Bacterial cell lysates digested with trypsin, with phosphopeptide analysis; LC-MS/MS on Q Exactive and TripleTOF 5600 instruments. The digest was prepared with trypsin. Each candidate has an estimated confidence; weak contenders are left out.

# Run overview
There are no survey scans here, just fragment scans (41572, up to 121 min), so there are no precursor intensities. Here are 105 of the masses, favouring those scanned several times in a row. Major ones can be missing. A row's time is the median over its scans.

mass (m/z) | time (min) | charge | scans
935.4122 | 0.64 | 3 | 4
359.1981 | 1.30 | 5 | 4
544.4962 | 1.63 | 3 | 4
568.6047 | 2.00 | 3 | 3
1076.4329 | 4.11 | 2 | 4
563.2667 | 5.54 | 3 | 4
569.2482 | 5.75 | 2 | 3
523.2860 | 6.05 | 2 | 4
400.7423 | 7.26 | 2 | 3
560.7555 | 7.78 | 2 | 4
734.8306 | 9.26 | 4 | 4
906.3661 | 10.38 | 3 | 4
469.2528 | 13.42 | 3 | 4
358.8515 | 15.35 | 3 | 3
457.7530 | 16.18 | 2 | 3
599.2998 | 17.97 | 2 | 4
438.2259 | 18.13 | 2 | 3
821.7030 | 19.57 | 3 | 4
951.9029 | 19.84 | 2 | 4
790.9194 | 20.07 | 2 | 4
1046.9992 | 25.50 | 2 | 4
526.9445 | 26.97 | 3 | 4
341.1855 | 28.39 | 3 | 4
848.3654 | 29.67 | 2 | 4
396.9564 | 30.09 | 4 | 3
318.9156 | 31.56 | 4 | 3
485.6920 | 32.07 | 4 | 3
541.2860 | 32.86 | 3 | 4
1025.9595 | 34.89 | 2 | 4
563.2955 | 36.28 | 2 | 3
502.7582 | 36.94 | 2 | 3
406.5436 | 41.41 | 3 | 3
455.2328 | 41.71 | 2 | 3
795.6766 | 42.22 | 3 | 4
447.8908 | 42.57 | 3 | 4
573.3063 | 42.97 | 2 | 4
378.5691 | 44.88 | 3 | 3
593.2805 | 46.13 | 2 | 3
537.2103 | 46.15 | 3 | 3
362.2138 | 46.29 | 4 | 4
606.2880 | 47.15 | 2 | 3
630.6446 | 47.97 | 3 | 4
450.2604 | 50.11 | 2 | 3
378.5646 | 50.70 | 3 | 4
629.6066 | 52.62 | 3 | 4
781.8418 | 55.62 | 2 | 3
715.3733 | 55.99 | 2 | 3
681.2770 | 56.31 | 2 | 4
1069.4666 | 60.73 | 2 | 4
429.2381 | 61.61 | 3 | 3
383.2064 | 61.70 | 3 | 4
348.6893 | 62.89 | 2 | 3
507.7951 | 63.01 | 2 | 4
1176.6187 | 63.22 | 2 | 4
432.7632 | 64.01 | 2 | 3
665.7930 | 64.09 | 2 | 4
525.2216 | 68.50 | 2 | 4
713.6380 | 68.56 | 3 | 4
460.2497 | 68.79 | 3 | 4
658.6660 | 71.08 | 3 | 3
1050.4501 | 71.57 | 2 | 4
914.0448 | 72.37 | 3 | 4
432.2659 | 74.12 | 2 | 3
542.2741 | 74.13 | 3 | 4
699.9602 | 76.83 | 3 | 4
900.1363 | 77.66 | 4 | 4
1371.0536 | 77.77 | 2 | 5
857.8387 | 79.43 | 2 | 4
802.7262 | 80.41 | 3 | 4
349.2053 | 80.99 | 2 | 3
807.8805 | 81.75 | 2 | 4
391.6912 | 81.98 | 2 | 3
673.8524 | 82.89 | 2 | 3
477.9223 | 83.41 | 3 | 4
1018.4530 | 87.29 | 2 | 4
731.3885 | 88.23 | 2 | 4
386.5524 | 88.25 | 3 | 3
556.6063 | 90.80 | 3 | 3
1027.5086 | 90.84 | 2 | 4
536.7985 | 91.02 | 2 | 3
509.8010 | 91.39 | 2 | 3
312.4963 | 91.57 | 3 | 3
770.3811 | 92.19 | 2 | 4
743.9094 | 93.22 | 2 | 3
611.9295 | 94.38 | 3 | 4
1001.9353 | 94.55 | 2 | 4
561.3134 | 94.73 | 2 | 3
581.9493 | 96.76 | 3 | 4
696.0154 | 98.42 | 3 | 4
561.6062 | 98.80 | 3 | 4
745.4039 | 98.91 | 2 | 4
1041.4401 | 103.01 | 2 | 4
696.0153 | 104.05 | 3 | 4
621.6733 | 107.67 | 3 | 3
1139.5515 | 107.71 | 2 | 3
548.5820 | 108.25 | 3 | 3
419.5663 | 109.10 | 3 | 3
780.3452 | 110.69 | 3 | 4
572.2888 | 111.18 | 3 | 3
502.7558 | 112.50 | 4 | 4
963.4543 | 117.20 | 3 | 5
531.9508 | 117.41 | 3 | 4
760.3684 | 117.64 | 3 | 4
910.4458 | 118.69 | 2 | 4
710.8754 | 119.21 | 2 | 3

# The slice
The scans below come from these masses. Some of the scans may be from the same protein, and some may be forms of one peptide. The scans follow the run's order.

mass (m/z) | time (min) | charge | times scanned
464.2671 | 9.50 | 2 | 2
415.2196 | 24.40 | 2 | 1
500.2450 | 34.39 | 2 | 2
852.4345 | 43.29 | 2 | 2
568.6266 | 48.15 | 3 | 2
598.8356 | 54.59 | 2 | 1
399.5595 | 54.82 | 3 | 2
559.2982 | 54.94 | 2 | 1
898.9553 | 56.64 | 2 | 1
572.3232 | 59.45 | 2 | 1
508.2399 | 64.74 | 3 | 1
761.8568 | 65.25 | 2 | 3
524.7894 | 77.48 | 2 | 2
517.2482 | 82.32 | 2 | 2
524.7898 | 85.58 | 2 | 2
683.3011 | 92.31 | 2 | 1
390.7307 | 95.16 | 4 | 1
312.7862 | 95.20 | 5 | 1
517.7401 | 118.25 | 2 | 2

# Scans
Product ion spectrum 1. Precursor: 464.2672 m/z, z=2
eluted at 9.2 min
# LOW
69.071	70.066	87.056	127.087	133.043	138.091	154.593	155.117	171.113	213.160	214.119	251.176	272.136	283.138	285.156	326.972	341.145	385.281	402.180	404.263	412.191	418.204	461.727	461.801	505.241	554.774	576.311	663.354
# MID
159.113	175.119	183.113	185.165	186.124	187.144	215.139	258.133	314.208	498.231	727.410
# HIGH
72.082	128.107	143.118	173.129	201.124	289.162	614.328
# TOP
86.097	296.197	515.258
Annotated peaks: 175.119 (y(1) +R); 289.162 (y(2) +N); 418.204 (y(3) +E); 515.258 (y(4) +P); 258.133 (y(4)(2+)); 614.328 (y(5) +V); 727.410 (y(6) +I); 201.124 (b(2) +VT); 314.208 (b(3) +I); 272.136 (y(2)-17); 498.231 (y(4)-17); 183.113 (b(2)-18); 296.197 (b(3)-18); 173.129 (a(2)); 185.165 (internal IV-28); 187.144 (internal TI-28); 213.160 (internal IV); 215.139 (internal TI); 341.145 (internal PEN); 70.066 (imm P); 72.082 (imm V); 86.097 (imm L/I); 87.056 (imm N)
Call: VTIVPENR
Probability: 0.99
Protein: Pyridoxine 5'-phosphate synthase (pdxJ, A0A6F8EW83)

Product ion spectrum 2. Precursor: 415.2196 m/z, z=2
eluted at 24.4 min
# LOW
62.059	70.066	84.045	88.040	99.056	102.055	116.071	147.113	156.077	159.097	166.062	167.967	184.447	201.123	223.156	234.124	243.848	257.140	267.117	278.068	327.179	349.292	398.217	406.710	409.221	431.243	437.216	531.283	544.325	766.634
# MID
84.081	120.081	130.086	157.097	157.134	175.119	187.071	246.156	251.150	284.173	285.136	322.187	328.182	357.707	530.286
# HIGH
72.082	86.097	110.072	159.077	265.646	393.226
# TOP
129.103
Annotated peaks: 175.119 (y(1) +R); 246.156 (y(2) +A); 393.226 (y(3) +F); 530.286 (y(4) +H); 265.646 (y(4)(2+)); 322.187 (y(5)(2+) +L); 357.707 (y(6)(2+) +A); 187.071 (b(2) +DA); 437.216 (b(4) +LH); 88.040 (a(1)); 159.077 (a(2)); 409.221 (a(4)); 406.710 (precursor-17(2+)); 223.156 (internal LH-28); 251.150 (internal LH); 257.140 (internal HF-28); 285.136 (internal HF); 398.217 (internal LHF); 86.097 (imm L/I); 110.072 (imm H); 120.081 (imm F)
Call: DALHFAR
Probability: 0.99
Protein: a variant or close relative of Pyridoxine 5'-phosphate synthase (pdxJ, A0A6F8EW83)

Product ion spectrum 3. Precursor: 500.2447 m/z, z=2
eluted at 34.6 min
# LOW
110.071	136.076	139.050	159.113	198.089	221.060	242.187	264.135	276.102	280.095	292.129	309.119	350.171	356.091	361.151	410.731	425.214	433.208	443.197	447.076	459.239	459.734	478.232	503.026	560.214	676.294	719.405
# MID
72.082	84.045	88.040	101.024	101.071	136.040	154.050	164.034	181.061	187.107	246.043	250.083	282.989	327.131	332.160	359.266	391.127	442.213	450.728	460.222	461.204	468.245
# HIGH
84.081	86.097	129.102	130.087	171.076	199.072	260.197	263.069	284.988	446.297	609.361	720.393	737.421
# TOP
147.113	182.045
Annotated peaks: 147.113 (y(1) +K); 260.197 (y(2) +L); 359.266 (y(3) +V); 446.297 (y(4) +S); 609.361 (y(5) +Y); 737.421 (y(6) +Q); 263.069 (b(2) +DM[Oxidation]); 391.127 (b(3) +Q); 129.102 (y(1)-18); 130.087 (y(1)-17); 242.187 (y(2)-18); 719.405 (y(6)-18); 720.393 (y(6)-17); 199.072 (b(2)-64); 327.131 (b(3)-64); 676.294 (b(6)-64); 88.040 (a(1)); 468.245 (precursor-64(2+)); 159.113 (internal SV-28); 187.107 (internal SV); 264.135 (internal QY-28); 276.102 (internal M[Oxidation]Q); 292.129 (internal QY); 332.160 (internal YSV-18); 350.171 (internal YSV); 478.232 (internal QYSV); 72.082 (imm V); 84.045 (imm Q-17); 84.081 (imm K-17); 86.097 (imm L/I); 101.071 (imm Q); 136.076 (imm Y)
Call: DM[Oxidation]QYSVLK
Probability: 0.99
Protein: 2-dehydro-3-deoxyphosphooctonate aldolase (kdsA, Q9ZN55)

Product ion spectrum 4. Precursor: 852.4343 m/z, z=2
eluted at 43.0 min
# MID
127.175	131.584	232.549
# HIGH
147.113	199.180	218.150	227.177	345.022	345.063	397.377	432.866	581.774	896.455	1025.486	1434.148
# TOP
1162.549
Annotated peaks: 147.113 (y(1) +K); 218.150 (y(2) +A); 896.455 (y(9)); 1025.486 (y(10) +E); 1162.549 (y(11) +H); 581.774 (y(11)(2+)); 227.177 (b(2) +IL); 199.180 (a(2))
Call: ILTDVHESYQASAAAK
Probability: 0.90
Protein: a variant or close relative of 2-dehydro-3-deoxyphosphooctonate aldolase (kdsA, Q9ZN55)

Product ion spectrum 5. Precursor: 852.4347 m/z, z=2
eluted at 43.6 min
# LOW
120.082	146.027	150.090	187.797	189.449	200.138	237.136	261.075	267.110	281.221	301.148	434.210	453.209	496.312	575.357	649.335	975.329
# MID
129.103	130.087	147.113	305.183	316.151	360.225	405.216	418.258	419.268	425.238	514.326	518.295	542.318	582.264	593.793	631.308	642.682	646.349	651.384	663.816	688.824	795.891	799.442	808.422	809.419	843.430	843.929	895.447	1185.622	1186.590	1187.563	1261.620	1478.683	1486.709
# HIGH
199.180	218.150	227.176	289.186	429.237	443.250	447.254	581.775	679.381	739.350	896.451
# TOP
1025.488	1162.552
The same precursor as scan 4. The peaks in common include that scan's b(2), y(1), y(2), y(9), y(10), y(11) and y(11)(2+).
Annotated peaks: 147.113 (y(1) +K); 218.150 (y(2) +A); 289.186 (y(3) +A); 360.225 (y(4) +A); 447.254 (y(5) +S); 518.295 (y(6) +A); 646.349 (y(7) +Q); 809.419 (y(8) +Y); 405.216 (y(8)(2+)); 896.451 (y(9) +S); 1025.488 (y(10) +E); 1162.552 (y(11) +H); 581.775 (y(11)(2+)); 1261.620 (y(12) +V); 631.308 (y(12)(2+)); 688.824 (y(13)(2+) +D); 739.350 (y(14)(2+) +T); 795.891 (y(15)(2+) +L); 227.176 (b(2) +IL); 443.250 (b(4) +TD); 542.318 (b(5) +V); 679.381 (b(6) +H); 808.422 (b(7) +E); 895.447 (b(8) +S); 1186.590 (b(10) +YQ); 593.793 (b(10)(2+)); 1486.709 (b(14)); 129.103 (y(1)-18); 130.087 (y(1)-17); 200.138 (y(2)-18); 425.238 (b(4)-18); 663.816 (b(12)-18(2+)); 199.180 (a(2)); 514.326 (a(5)); 651.384 (a(6)); 843.430 (precursor-18(2+)); 843.929 (precursor-17(2+)); 237.136 (internal VH); 267.110 (internal HE); 316.151 (internal TDV); 429.237 (internal LTDV); 453.209 (internal TDVH)
Call: ILTDVHESYQASAAAK
Probability: 0.99
Protein: a variant or close relative of 2-dehydro-3-deoxyphosphooctonate aldolase (kdsA, Q9ZN55)

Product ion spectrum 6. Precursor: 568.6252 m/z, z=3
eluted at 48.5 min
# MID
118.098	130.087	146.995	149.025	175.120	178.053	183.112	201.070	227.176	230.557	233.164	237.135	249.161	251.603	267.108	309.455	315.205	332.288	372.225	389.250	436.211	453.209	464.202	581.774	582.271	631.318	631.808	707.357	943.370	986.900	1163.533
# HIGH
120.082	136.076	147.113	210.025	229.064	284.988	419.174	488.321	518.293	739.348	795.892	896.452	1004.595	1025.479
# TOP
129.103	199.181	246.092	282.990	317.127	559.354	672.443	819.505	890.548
The same neutral mass as scan 4, at another charge, but 6 min later. Recurring here: that scan's b(2), y(1), y(9), y(10) and y(11)(2+).
Annotated peaks: 147.113 (y(1) +K); 518.293 (y(6)); 896.452 (y(9) +SYQ); 1025.479 (y(10) +E); 581.774 (y(11)(2+) +H); 631.318 (y(12)(2+) +V); 739.348 (y(14)(2+) +TD); 795.892 (y(15)(2+) +L); 227.176 (b(2) +IL); 129.103 (y(1)-18); 130.087 (y(1)-17); 199.181 (a(2)); 453.209 (internal TDVH); 136.076 (imm Y); 582.271 (y(11)(2+)+i)
Call: ILTDVHESYQASAAAK
Probability: 0.99
Protein: a variant or close relative of 2-dehydro-3-deoxyphosphooctonate aldolase (kdsA, Q9ZN55)

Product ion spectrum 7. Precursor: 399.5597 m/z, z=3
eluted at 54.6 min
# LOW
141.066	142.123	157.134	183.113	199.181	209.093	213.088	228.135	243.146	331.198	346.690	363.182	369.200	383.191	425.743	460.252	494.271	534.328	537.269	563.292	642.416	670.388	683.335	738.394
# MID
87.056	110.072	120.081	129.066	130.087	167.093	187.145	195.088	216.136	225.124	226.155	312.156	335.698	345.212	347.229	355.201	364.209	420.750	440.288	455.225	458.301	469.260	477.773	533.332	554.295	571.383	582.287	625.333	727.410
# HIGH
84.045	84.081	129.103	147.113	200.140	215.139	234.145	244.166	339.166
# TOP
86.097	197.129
Annotated peaks: 147.113 (y(1) +K); 234.145 (y(2) +S); 347.229 (y(3) +I); 533.332 (y(5) +SV); 670.388 (y(6) +H); 335.698 (y(6)(2+)); 727.410 (y(7) +G); 364.209 (y(7)(2+)); 420.750 (y(8)(2+) +I); 477.773 (y(9)(2+) +N); 129.103 (y(1)-18); 130.087 (y(1)-17); 216.136 (y(2)-18); 355.201 (y(7)-18(2+)); 469.260 (y(9)-17(2+)); 225.124 (b(2)-18); 339.166 (b(3)-18); 215.139 (a(2)); 167.093 (internal GH-28); 195.088 (internal GH); 200.140 (internal LN-28); 228.135 (internal LN); 84.045 (imm E-18); 84.081 (imm K-17); 86.097 (imm L/I); 87.056 (imm N); 110.072 (imm H)
Call: ELNIGHSVISK
Probability: 0.99
Protein: Pyridoxine 5'-phosphate synthase (pdxJ, A0A6F8EW83)
Probably mixed in: NKPDVALLTPK, 3+, precursor 399.24. Ions: 243.146 (b(2)); 244.166 (y(2)); 345.212 (y(3)); 455.225 (b(4)); 458.301 (y(4)); 554.295 (b(5)); 571.383 (y(5)); 625.333 (b(6)); 642.416 (y(6))

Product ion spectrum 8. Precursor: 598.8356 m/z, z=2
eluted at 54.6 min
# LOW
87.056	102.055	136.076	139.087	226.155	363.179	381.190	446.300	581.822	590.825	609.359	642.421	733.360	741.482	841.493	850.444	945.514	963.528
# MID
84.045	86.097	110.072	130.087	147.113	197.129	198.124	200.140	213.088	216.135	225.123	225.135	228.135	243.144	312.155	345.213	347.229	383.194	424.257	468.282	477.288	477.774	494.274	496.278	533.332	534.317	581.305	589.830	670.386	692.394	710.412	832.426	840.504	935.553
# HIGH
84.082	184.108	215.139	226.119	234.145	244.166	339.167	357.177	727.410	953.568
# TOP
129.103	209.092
The same neutral mass as scan 7, in a different charge state and at about the same time. Shared peaks include scan 7's y(1), y(2), y(3), y(5), y(6), y(7) and y(9)(2+).
Annotated peaks: 147.113 (y(1) +K); 234.145 (y(2) +S); 347.229 (y(3) +I); 446.300 (y(4) +V); 533.332 (y(5) +S); 670.386 (y(6) +H); 727.410 (y(7) +G); 840.504 (y(8) +I); 477.774 (y(9)(2+) +N); 534.317 (y(10)(2+) +L); 357.177 (b(3) +ELN); 850.444 (b(8)); 963.528 (b(9) +I); 129.103 (y(1)-18); 130.087 (y(1)-17); 216.135 (y(2)-18); 225.123 (b(2)-18); 339.167 (b(3)-18); 733.360 (b(7)-18); 832.426 (b(8)-18); 945.514 (b(9)-18); 102.055 (a(1)); 215.139 (a(2)); 589.830 (precursor-18(2+)); 381.190 (internal GHSV); 84.045 (imm E-18); 84.082 (imm K-17); 86.097 (imm L/I); 87.056 (imm N); 110.072 (imm H)
Call: ELNIGHSVISK
Probability: 0.99
Protein: Pyridoxine 5'-phosphate synthase (pdxJ, A0A6F8EW83)

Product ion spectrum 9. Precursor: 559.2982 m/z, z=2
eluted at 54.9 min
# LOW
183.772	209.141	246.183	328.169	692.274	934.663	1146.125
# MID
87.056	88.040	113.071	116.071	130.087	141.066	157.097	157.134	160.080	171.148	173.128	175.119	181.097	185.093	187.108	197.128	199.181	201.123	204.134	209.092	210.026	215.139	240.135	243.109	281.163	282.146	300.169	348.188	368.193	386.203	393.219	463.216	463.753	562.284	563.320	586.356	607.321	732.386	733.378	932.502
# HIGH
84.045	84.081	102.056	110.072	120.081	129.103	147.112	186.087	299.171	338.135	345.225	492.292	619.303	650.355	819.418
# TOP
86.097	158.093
Annotated peaks: 147.112 (y(1) +K); 204.134 (y(2) +G); 348.188 (y(4) +GS); 463.216 (y(5) +D); 562.284 (y(6) +V); 619.303 (y(7) +G); 732.386 (y(8) +L); 819.418 (y(9) +S); 932.502 (y(10) +L); 186.087 (b(2) +NA); 299.171 (b(3) +L); 386.203 (b(4) +S); 129.103 (y(1)-18); 130.087 (y(1)-17); 187.108 (y(2)-17); 281.163 (b(3)-18); 282.146 (b(3)-17); 368.193 (b(4)-18); 87.056 (a(1)); 158.093 (a(2)); 157.097 (internal GV); 173.128 (internal LS-28); 201.123 (internal LS); 84.081 (imm K-17); 86.097 (imm L/I); 88.040 (imm D)
Call: NALSLGVDGSGK
Probability: 0.99
Protein: Flagellar hook-associated protein 2 (fliD, P96786)

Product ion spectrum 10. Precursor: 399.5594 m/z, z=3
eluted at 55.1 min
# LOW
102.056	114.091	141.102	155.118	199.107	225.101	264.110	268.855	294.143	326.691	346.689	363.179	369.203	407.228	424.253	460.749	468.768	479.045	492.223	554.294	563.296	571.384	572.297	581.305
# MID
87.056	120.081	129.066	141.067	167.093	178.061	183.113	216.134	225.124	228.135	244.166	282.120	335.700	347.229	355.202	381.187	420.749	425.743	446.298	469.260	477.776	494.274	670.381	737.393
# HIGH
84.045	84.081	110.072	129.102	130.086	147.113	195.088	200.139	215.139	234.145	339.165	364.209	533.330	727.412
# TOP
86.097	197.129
The same neutral mass as scan 8, at another charge and at about the same time. Recurring here: scan 8's y(1), y(2), y(3), y(4), y(5), y(7) and y(9)(2+).
Annotated peaks: 147.113 (y(1) +K); 234.145 (y(2) +S); 347.229 (y(3) +I); 446.298 (y(4) +V); 533.330 (y(5) +S); 335.700 (y(6)(2+) +H); 727.412 (y(7) +G); 364.209 (y(7)(2+)); 420.749 (y(8)(2+) +I); 477.776 (y(9)(2+) +N); 129.102 (y(1)-18); 130.086 (y(1)-17); 216.134 (y(2)-18); 326.691 (y(6)-18(2+)); 355.202 (y(7)-18(2+)); 468.768 (y(9)-18(2+)); 469.260 (y(9)-17(2+)); 225.124 (b(2)-18); 339.165 (b(3)-18); 102.056 (a(1)); 215.139 (a(2)); 167.093 (internal GH-28); 195.088 (internal GH); 200.139 (internal LN-28); 228.135 (internal LN); 264.110 (internal GHS-18); 282.120 (internal GHS); 381.187 (internal GHSV); 84.045 (imm E-18); 84.081 (imm K-17); 86.097 (imm L/I); 87.056 (imm N); 110.072 (imm H)
Call: ELNIGHSVISK
Probability: 0.99
Protein: Pyridoxine 5'-phosphate synthase (pdxJ, A0A6F8EW83)

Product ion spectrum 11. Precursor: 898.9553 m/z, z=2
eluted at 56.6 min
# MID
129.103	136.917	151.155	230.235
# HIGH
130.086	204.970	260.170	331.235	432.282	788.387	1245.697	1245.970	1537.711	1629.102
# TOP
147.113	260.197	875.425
Annotated peaks: 147.113 (y(1) +K); 260.197 (y(2) +L); 331.235 (y(3) +A); 432.282 (y(4) +T); 788.387 (b(7)); 875.425 (b(8) +S); 1537.711 (b(14)); 129.103 (y(1)-18); 130.086 (y(1)-17)
Call: TRDSSIQSPTYETALK
Probability: 0.90
Protein: 2-dehydro-3-deoxyphosphooctonate aldolase (kdsA, Q9ZN55)

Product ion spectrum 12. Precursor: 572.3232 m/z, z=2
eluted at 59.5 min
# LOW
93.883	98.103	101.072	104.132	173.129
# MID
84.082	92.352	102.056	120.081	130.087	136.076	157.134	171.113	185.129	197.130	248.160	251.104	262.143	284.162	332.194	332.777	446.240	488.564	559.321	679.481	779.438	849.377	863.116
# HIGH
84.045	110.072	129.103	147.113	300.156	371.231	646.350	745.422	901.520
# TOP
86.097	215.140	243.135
Annotated peaks: 147.113 (y(1) +K); 332.194 (y(3) +GQ); 446.240 (y(4) +N); 559.321 (y(5) +L); 646.350 (y(6) +S); 745.422 (y(7) +V); 901.520 (y(9) +GV); 243.135 (b(2) +LE); 300.156 (b(3) +G); 129.103 (y(1)-18); 130.087 (y(1)-17); 215.140 (a(2)); 84.045 (imm E-18); 84.082 (imm K-17); 86.097 (imm L/I); 101.072 (imm Q); 102.056 (imm E)
Call: LEGVVSLNGQK
Probability: 0.99
Protein: Flagellar hook-associated protein 2 (fliD, P96786)

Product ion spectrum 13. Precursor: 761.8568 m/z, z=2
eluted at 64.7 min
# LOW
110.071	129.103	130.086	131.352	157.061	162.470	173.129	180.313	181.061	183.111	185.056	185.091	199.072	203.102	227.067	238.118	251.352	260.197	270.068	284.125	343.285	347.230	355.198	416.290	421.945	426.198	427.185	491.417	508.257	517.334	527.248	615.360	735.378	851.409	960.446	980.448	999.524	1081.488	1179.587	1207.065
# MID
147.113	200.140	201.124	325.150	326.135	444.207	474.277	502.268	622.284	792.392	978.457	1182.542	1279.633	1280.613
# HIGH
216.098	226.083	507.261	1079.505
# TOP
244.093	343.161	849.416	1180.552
Annotated peaks: 147.113 (y(1) +K); 260.197 (y(2) +L); 347.230 (y(3) +S); 507.261 (y(4) +C[Carbamidomethyl]); 622.284 (y(5) +D); 735.378 (y(6) +L); 792.392 (y(7) +G); 849.416 (y(8) +G); 978.457 (y(9) +E); 1079.505 (y(10) +T); 1180.552 (y(11) +T); 244.093 (b(2) +NE); 343.161 (b(3) +V); 444.207 (b(4) +T); 129.103 (y(1)-18); 130.086 (y(1)-17); 960.446 (y(9)-18); 226.083 (b(2)-18); 227.067 (b(2)-17); 325.150 (b(3)-18); 326.135 (b(3)-17); 426.198 (b(4)-18); 427.185 (b(4)-17); 527.248 (b(5)-18); 216.098 (a(2)); 173.129 (internal VT-28); 183.111 (internal VT-18); 185.091 (internal TT-18); 201.124 (internal VT); 203.102 (internal TT)
Call: NEVTTEGGLDC[Carbamidomethyl]SLK
Probability: 0.99
Protein: Pyridoxine 5'-phosphate synthase (pdxJ, A0A6F8EW83)

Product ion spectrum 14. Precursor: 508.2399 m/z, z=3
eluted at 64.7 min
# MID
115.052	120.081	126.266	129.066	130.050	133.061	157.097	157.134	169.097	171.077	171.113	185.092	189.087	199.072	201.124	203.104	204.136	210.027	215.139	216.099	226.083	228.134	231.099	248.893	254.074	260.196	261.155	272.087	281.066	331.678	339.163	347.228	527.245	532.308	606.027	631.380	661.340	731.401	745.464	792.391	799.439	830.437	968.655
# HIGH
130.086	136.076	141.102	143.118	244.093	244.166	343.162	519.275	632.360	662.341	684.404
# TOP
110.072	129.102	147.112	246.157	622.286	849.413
The same neutral mass as scan 13, in a different charge state and at about the same time. Shared peaks include that scan's b(2), b(3), y(1), y(2), y(3), y(5), y(7) and y(8).
Annotated peaks: 147.112 (y(1) +K); 260.196 (y(2) +L); 347.228 (y(3) +S); 622.286 (y(5) +DC[Carbamidomethyl]); 792.391 (y(7) +GL); 849.413 (y(8) +G); 244.093 (b(2) +NE); 343.162 (b(3) +V); 129.102 (y(1)-18); 130.086 (y(1)-17); 226.083 (b(2)-18); 527.245 (b(5)-18); 216.099 (a(2)); 228.134 (internal GGL)
Call: NEVTTEGGLDC[Carbamidomethyl]SLK
Probability: 0.99
Protein: Pyridoxine 5'-phosphate synthase (pdxJ, A0A6F8EW83)

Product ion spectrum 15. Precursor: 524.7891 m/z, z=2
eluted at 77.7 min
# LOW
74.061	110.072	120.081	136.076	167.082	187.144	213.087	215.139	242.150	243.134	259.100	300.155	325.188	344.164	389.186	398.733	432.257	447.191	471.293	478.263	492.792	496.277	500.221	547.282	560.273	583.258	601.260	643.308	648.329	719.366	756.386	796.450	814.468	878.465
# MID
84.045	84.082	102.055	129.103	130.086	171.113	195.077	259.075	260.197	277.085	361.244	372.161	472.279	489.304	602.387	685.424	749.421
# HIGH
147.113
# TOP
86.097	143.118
Annotated peaks: 147.113 (y(1) +K); 260.197 (y(2) +I); 361.244 (y(3) +T); 489.304 (y(4) +Q); 602.387 (y(5) +L); 749.421 (y(6) +M[Oxidation]); 878.465 (y(7) +E); 496.277 (y(8)(2+) +L); 171.113 (b(2) +GL); 300.155 (b(3) +E); 447.191 (b(4) +M[Oxidation]); 560.273 (b(5) +L); 129.103 (y(1)-18); 130.086 (y(1)-17); 471.293 (y(4)-18); 472.279 (y(4)-17); 685.424 (y(6)-64); 814.468 (y(7)-64); 143.118 (a(2)); 492.792 (precursor-64(2+)); 187.144 (internal TI-28); 215.139 (internal TI); 242.150 (internal LQ); 243.134 (internal LE); 259.075 (internal EM[Oxidation]-18); 277.085 (internal EM[Oxidation]); 389.186 (internal M[Oxidation]LQ); 74.061 (imm T); 84.045 (imm E-18); 84.082 (imm K-17); 86.097 (imm L/I); 102.055 (imm E)
Call: GLEM[Oxidation]LQTIK
Probability: 0.99
Protein: 2-dehydro-3-deoxyphosphooctonate aldolase (kdsA, Q9ZN55)

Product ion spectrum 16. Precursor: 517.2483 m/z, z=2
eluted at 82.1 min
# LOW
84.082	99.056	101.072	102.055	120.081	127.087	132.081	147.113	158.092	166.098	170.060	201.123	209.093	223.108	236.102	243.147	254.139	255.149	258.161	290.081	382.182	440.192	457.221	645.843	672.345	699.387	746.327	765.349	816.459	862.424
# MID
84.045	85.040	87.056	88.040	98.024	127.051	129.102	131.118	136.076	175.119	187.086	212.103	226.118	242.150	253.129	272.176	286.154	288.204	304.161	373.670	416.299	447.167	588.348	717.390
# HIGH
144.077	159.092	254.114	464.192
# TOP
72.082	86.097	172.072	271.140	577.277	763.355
Annotated peaks: 175.119 (y(1) +R); 304.161 (y(2) +E); 464.192 (y(3) +C[Carbamidomethyl]); 577.277 (y(4) +L); 763.355 (y(5) +W); 382.182 (y(5)(2+)); 862.424 (y(6) +V); 172.072 (b(2) +NG); 271.140 (b(3) +V); 457.221 (b(4) +W); 158.092 (y(1)-17); 286.154 (y(2)-18); 447.167 (y(3)-17); 746.327 (y(5)-17); 373.670 (y(5)-17(2+)); 253.129 (b(3)-18); 254.114 (b(3)-17); 440.192 (b(4)-17); 87.056 (a(1)); 144.077 (a(2)); 243.147 (a(3)); 290.081 (internal C[Carbamidomethyl]E); 72.082 (imm V); 84.045 (imm E-18); 86.097 (imm L/I); 102.055 (imm E); 159.092 (imm W)
Call: NGVWLC[Carbamidomethyl]ER
Probability: 0.99
Protein: 2-dehydro-3-deoxyphosphooctonate aldolase (kdsA, Q9ZN55)
Probably mixed in: IQQSYLVEGDLRK, 3+, precursor 516.95. Ions: 147.113 (y(1)); 242.150 (b(2)); 416.299 (y(3)); 588.348 (y(5)); 717.390 (y(6)); 816.459 (y(7))

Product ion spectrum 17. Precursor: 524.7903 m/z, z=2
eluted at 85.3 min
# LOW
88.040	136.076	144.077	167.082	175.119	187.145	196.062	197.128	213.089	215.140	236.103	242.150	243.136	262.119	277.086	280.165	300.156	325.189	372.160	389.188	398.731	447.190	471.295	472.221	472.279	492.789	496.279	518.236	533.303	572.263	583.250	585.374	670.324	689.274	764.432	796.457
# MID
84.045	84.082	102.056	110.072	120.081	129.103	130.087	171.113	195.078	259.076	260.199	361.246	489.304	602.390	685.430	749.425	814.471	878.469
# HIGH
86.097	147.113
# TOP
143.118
The same precursor as scan 15, but 8 min later. The peaks in common include that scan's y(1), y(2), y(3), y(4), y(5), y(6), y(7) and y(8)(2+).
Annotated peaks: 147.113 (y(1) +K); 260.199 (y(2) +I); 361.246 (y(3) +T); 489.304 (y(4) +Q); 602.390 (y(5) +L); 749.425 (y(6) +M[Oxidation]); 878.469 (y(7) +E); 496.279 (y(8)(2+) +L); 171.113 (b(2) +GL); 300.156 (b(3) +E); 447.190 (b(4) +M[Oxidation]); 129.103 (y(1)-18); 130.087 (y(1)-17); 471.295 (y(4)-18); 472.279 (y(4)-17); 685.430 (y(6)-64); 814.471 (y(7)-64); 670.324 (b(6)-18); 143.118 (a(2)); 492.789 (precursor-64(2+)); 187.145 (internal TI-28); 197.128 (internal TI-18); 215.140 (internal TI); 242.150 (internal LQ); 243.136 (internal LE); 259.076 (internal EM[Oxidation]-18); 277.086 (internal EM[Oxidation]); 389.188 (internal M[Oxidation]LQ); 84.045 (imm E-18); 84.082 (imm K-17); 86.097 (imm L/I); 102.056 (imm E)
Call: GLEM[Oxidation]LQTIK
Probability: 0.99
Protein: 2-dehydro-3-deoxyphosphooctonate aldolase (kdsA, Q9ZN55)

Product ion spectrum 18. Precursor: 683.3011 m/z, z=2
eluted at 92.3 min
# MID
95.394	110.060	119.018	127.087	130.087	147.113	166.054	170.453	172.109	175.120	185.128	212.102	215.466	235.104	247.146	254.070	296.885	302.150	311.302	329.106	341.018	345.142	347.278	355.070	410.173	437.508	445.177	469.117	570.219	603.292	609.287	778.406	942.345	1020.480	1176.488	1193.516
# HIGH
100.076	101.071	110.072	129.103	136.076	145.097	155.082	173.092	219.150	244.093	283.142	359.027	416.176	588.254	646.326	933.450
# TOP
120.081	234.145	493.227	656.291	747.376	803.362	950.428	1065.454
Annotated peaks: 147.113 (y(1) +K); 234.145 (y(2) +S); 493.227 (y(5) +GSD); 656.291 (y(6) +Y); 803.362 (y(7) +F); 950.428 (y(8) +F); 1065.454 (y(9) +D); 1193.516 (y(10) +Q); 173.092 (b(2) +AT); 416.176 (b(4) +QD); 129.103 (y(1)-18); 130.087 (y(1)-17); 1176.488 (y(10)-17); 588.254 (y(10)-18(2+)); 155.082 (b(2)-18); 283.142 (b(3)-18); 145.097 (a(2)); 244.093 (internal QD); 345.142 (internal TQD); 410.173 (internal DFF); 101.071 (imm Q); 120.081 (imm F); 136.076 (imm Y)
Call: ATQDFFYGSDSK
Probability: 0.99
Protein: Flagellar hook-associated protein 2 (fliD, P96786)

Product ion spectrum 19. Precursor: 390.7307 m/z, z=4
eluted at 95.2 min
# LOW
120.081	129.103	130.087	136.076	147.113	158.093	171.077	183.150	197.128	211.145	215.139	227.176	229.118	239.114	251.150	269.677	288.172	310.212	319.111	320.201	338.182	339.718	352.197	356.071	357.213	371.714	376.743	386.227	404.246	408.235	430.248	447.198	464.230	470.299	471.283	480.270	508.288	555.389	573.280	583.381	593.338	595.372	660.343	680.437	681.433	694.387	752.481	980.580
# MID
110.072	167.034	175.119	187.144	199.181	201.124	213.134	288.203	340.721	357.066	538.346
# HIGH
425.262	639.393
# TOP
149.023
Annotated peaks: 175.119 (y(1) +R); 288.203 (y(2) +L); 425.262 (y(3) +H); 213.134 (y(3)(2+)); 538.346 (y(4) +I); 269.677 (y(4)(2+)); 639.393 (y(5) +T); 320.201 (y(5)(2+)); 752.481 (y(6) +I); 376.743 (y(6)(2+)); 980.580 (y(8) +DL); 158.093 (y(1)-17); 408.235 (y(3)-17); 595.372 (y(10)-18(2+)); 464.230 (b(4)-17); 386.227 (precursor-18(4+)); 187.144 (internal IT-28); 197.128 (internal IT-18); 199.181 (internal LI-28); 201.124 (internal DL-28); 215.139 (internal IT); 227.176 (internal LI); 229.118 (internal DL); 239.114 (internal TH); 251.150 (internal IH); 352.197 (internal TIH); 110.072 (imm H)
Call: NTHKVDLITIHLR
Probability: 0.99
Protein: Pyridoxine 5'-phosphate synthase (pdxJ, A0A6F8EW83)

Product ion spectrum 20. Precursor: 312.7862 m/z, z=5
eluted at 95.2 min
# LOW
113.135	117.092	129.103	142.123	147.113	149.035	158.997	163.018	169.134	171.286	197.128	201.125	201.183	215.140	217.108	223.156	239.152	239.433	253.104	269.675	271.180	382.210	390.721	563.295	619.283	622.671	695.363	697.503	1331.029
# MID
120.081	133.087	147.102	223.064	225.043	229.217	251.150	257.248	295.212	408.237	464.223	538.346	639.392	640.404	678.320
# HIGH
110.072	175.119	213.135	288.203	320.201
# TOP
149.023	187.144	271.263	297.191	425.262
The same neutral mass as scan 19, in a different charge state and at about the same time. The peaks in common include that scan's y(1), y(2), y(3), y(3)(2+), y(4), y(4)(2+), y(5) and y(5)(2+).
Annotated peaks: 175.119 (y(1) +R); 288.203 (y(2) +L); 425.262 (y(3) +H); 213.135 (y(3)(2+)); 538.346 (y(4) +I); 269.675 (y(4)(2+)); 639.392 (y(5) +T); 320.201 (y(5)(2+)); 271.180 (y(2)-17); 408.237 (y(3)-17); 464.223 (b(4)-17); 563.295 (b(5)-17); 678.320 (b(6)-17); 110.072 (imm H)
Call: NTHKVDLITIHLR
Probability: 0.90
Protein: Pyridoxine 5'-phosphate synthase (pdxJ, A0A6F8EW83)

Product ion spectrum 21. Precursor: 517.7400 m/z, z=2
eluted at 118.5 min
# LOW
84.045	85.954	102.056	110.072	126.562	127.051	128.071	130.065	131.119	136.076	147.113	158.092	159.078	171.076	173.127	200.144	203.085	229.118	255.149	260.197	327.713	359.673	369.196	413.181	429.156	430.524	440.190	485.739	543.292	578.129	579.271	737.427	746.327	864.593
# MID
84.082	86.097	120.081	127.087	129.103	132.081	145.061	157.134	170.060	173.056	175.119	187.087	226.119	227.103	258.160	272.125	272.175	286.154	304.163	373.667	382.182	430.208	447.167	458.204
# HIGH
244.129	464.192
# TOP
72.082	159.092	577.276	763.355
Compared with scan 16, the neutral mass is about 0.98 Da heavier. Shared peaks include scan 16's y(1), y(2), y(3), y(4), y(5) and y(5)(2+). Moved by the same mass: scan 16's b(2) to 173.056, b(3) to 272.125, b(4) to 458.204.
Annotated peaks: 175.119 (y(1) +R); 304.163 (y(2) +E); 464.192 (y(3) +C[Carbamidomethyl]); 577.276 (y(4) +L); 763.355 (y(5) +W); 382.182 (y(5)(2+)); 173.056 (b(2) +N[Deamidated]G); 272.125 (b(3) +V); 458.204 (b(4) +W); 158.092 (y(1)-17); 286.154 (y(2)-18); 447.167 (y(3)-17); 746.327 (y(5)-17); 373.667 (y(5)-17(2+)); 440.190 (b(4)-18); 145.061 (a(2)); 244.129 (a(3)); 430.208 (a(4)); 72.082 (imm V); 84.045 (imm E-18); 86.097 (imm L/I); 102.056 (imm E); 159.092 (imm W)
Call: N[Deamidated]GVWLC[Carbamidomethyl]ER
Probability: 0.99
Protein: 2-dehydro-3-deoxyphosphooctonate aldolase (kdsA, Q9ZN55)

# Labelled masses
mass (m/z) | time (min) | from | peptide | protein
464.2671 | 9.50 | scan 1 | VTIVPENR | pdxJ
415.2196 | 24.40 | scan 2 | DALHFAR | a variant or close relative of pdxJ
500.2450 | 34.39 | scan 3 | DM[Oxidation]QYSVLK | kdsA
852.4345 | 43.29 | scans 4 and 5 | ILTDVHESYQASAAAK | a variant or close relative of kdsA
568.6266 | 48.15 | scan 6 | ILTDVHESYQASAAAK | a variant or close relative of kdsA
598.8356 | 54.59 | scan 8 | ELNIGHSVISK | pdxJ
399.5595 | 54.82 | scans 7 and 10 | ELNIGHSVISK | pdxJ
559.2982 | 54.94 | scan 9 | NALSLGVDGSGK | fliD
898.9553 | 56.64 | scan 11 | TRDSSIQSPTYETALK | kdsA
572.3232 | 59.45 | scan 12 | LEGVVSLNGQK | fliD
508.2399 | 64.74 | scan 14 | NEVTTEGGLDC[Carbamidomethyl]SLK | pdxJ
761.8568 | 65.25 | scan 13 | NEVTTEGGLDC[Carbamidomethyl]SLK | pdxJ
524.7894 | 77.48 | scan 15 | GLEM[Oxidation]LQTIK | kdsA
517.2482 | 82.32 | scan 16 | NGVWLC[Carbamidomethyl]ER | kdsA
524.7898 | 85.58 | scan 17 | GLEM[Oxidation]LQTIK | kdsA
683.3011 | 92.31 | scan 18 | ATQDFFYGSDSK | fliD
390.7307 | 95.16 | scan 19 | NTHKVDLITIHLR | pdxJ
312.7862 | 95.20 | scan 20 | NTHKVDLITIHLR | pdxJ
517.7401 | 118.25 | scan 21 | N[Deamidated]GVWLC[Carbamidomethyl]ER | kdsA

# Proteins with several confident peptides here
- Scans 1, 2, 7, 8, 10, 13, 14, 19 and 20: 5 peptides of Pyridoxine 5'-phosphate synthase (pdxJ, A0A6F8EW83) or of its close relatives.
- Scans 3, 4, 5, 6, 11, 15, 16, 17 and 21: 5 peptides of 2-dehydro-3-deoxyphosphooctonate aldolase (kdsA, Q9ZN55) or of its close relatives.
- Scans 9, 12 and 18: 3 peptides of Flagellar hook-associated protein 2 (fliD, P96786). These scans cover residues 207-218, 332-342 and 578-589 of its 685 residues.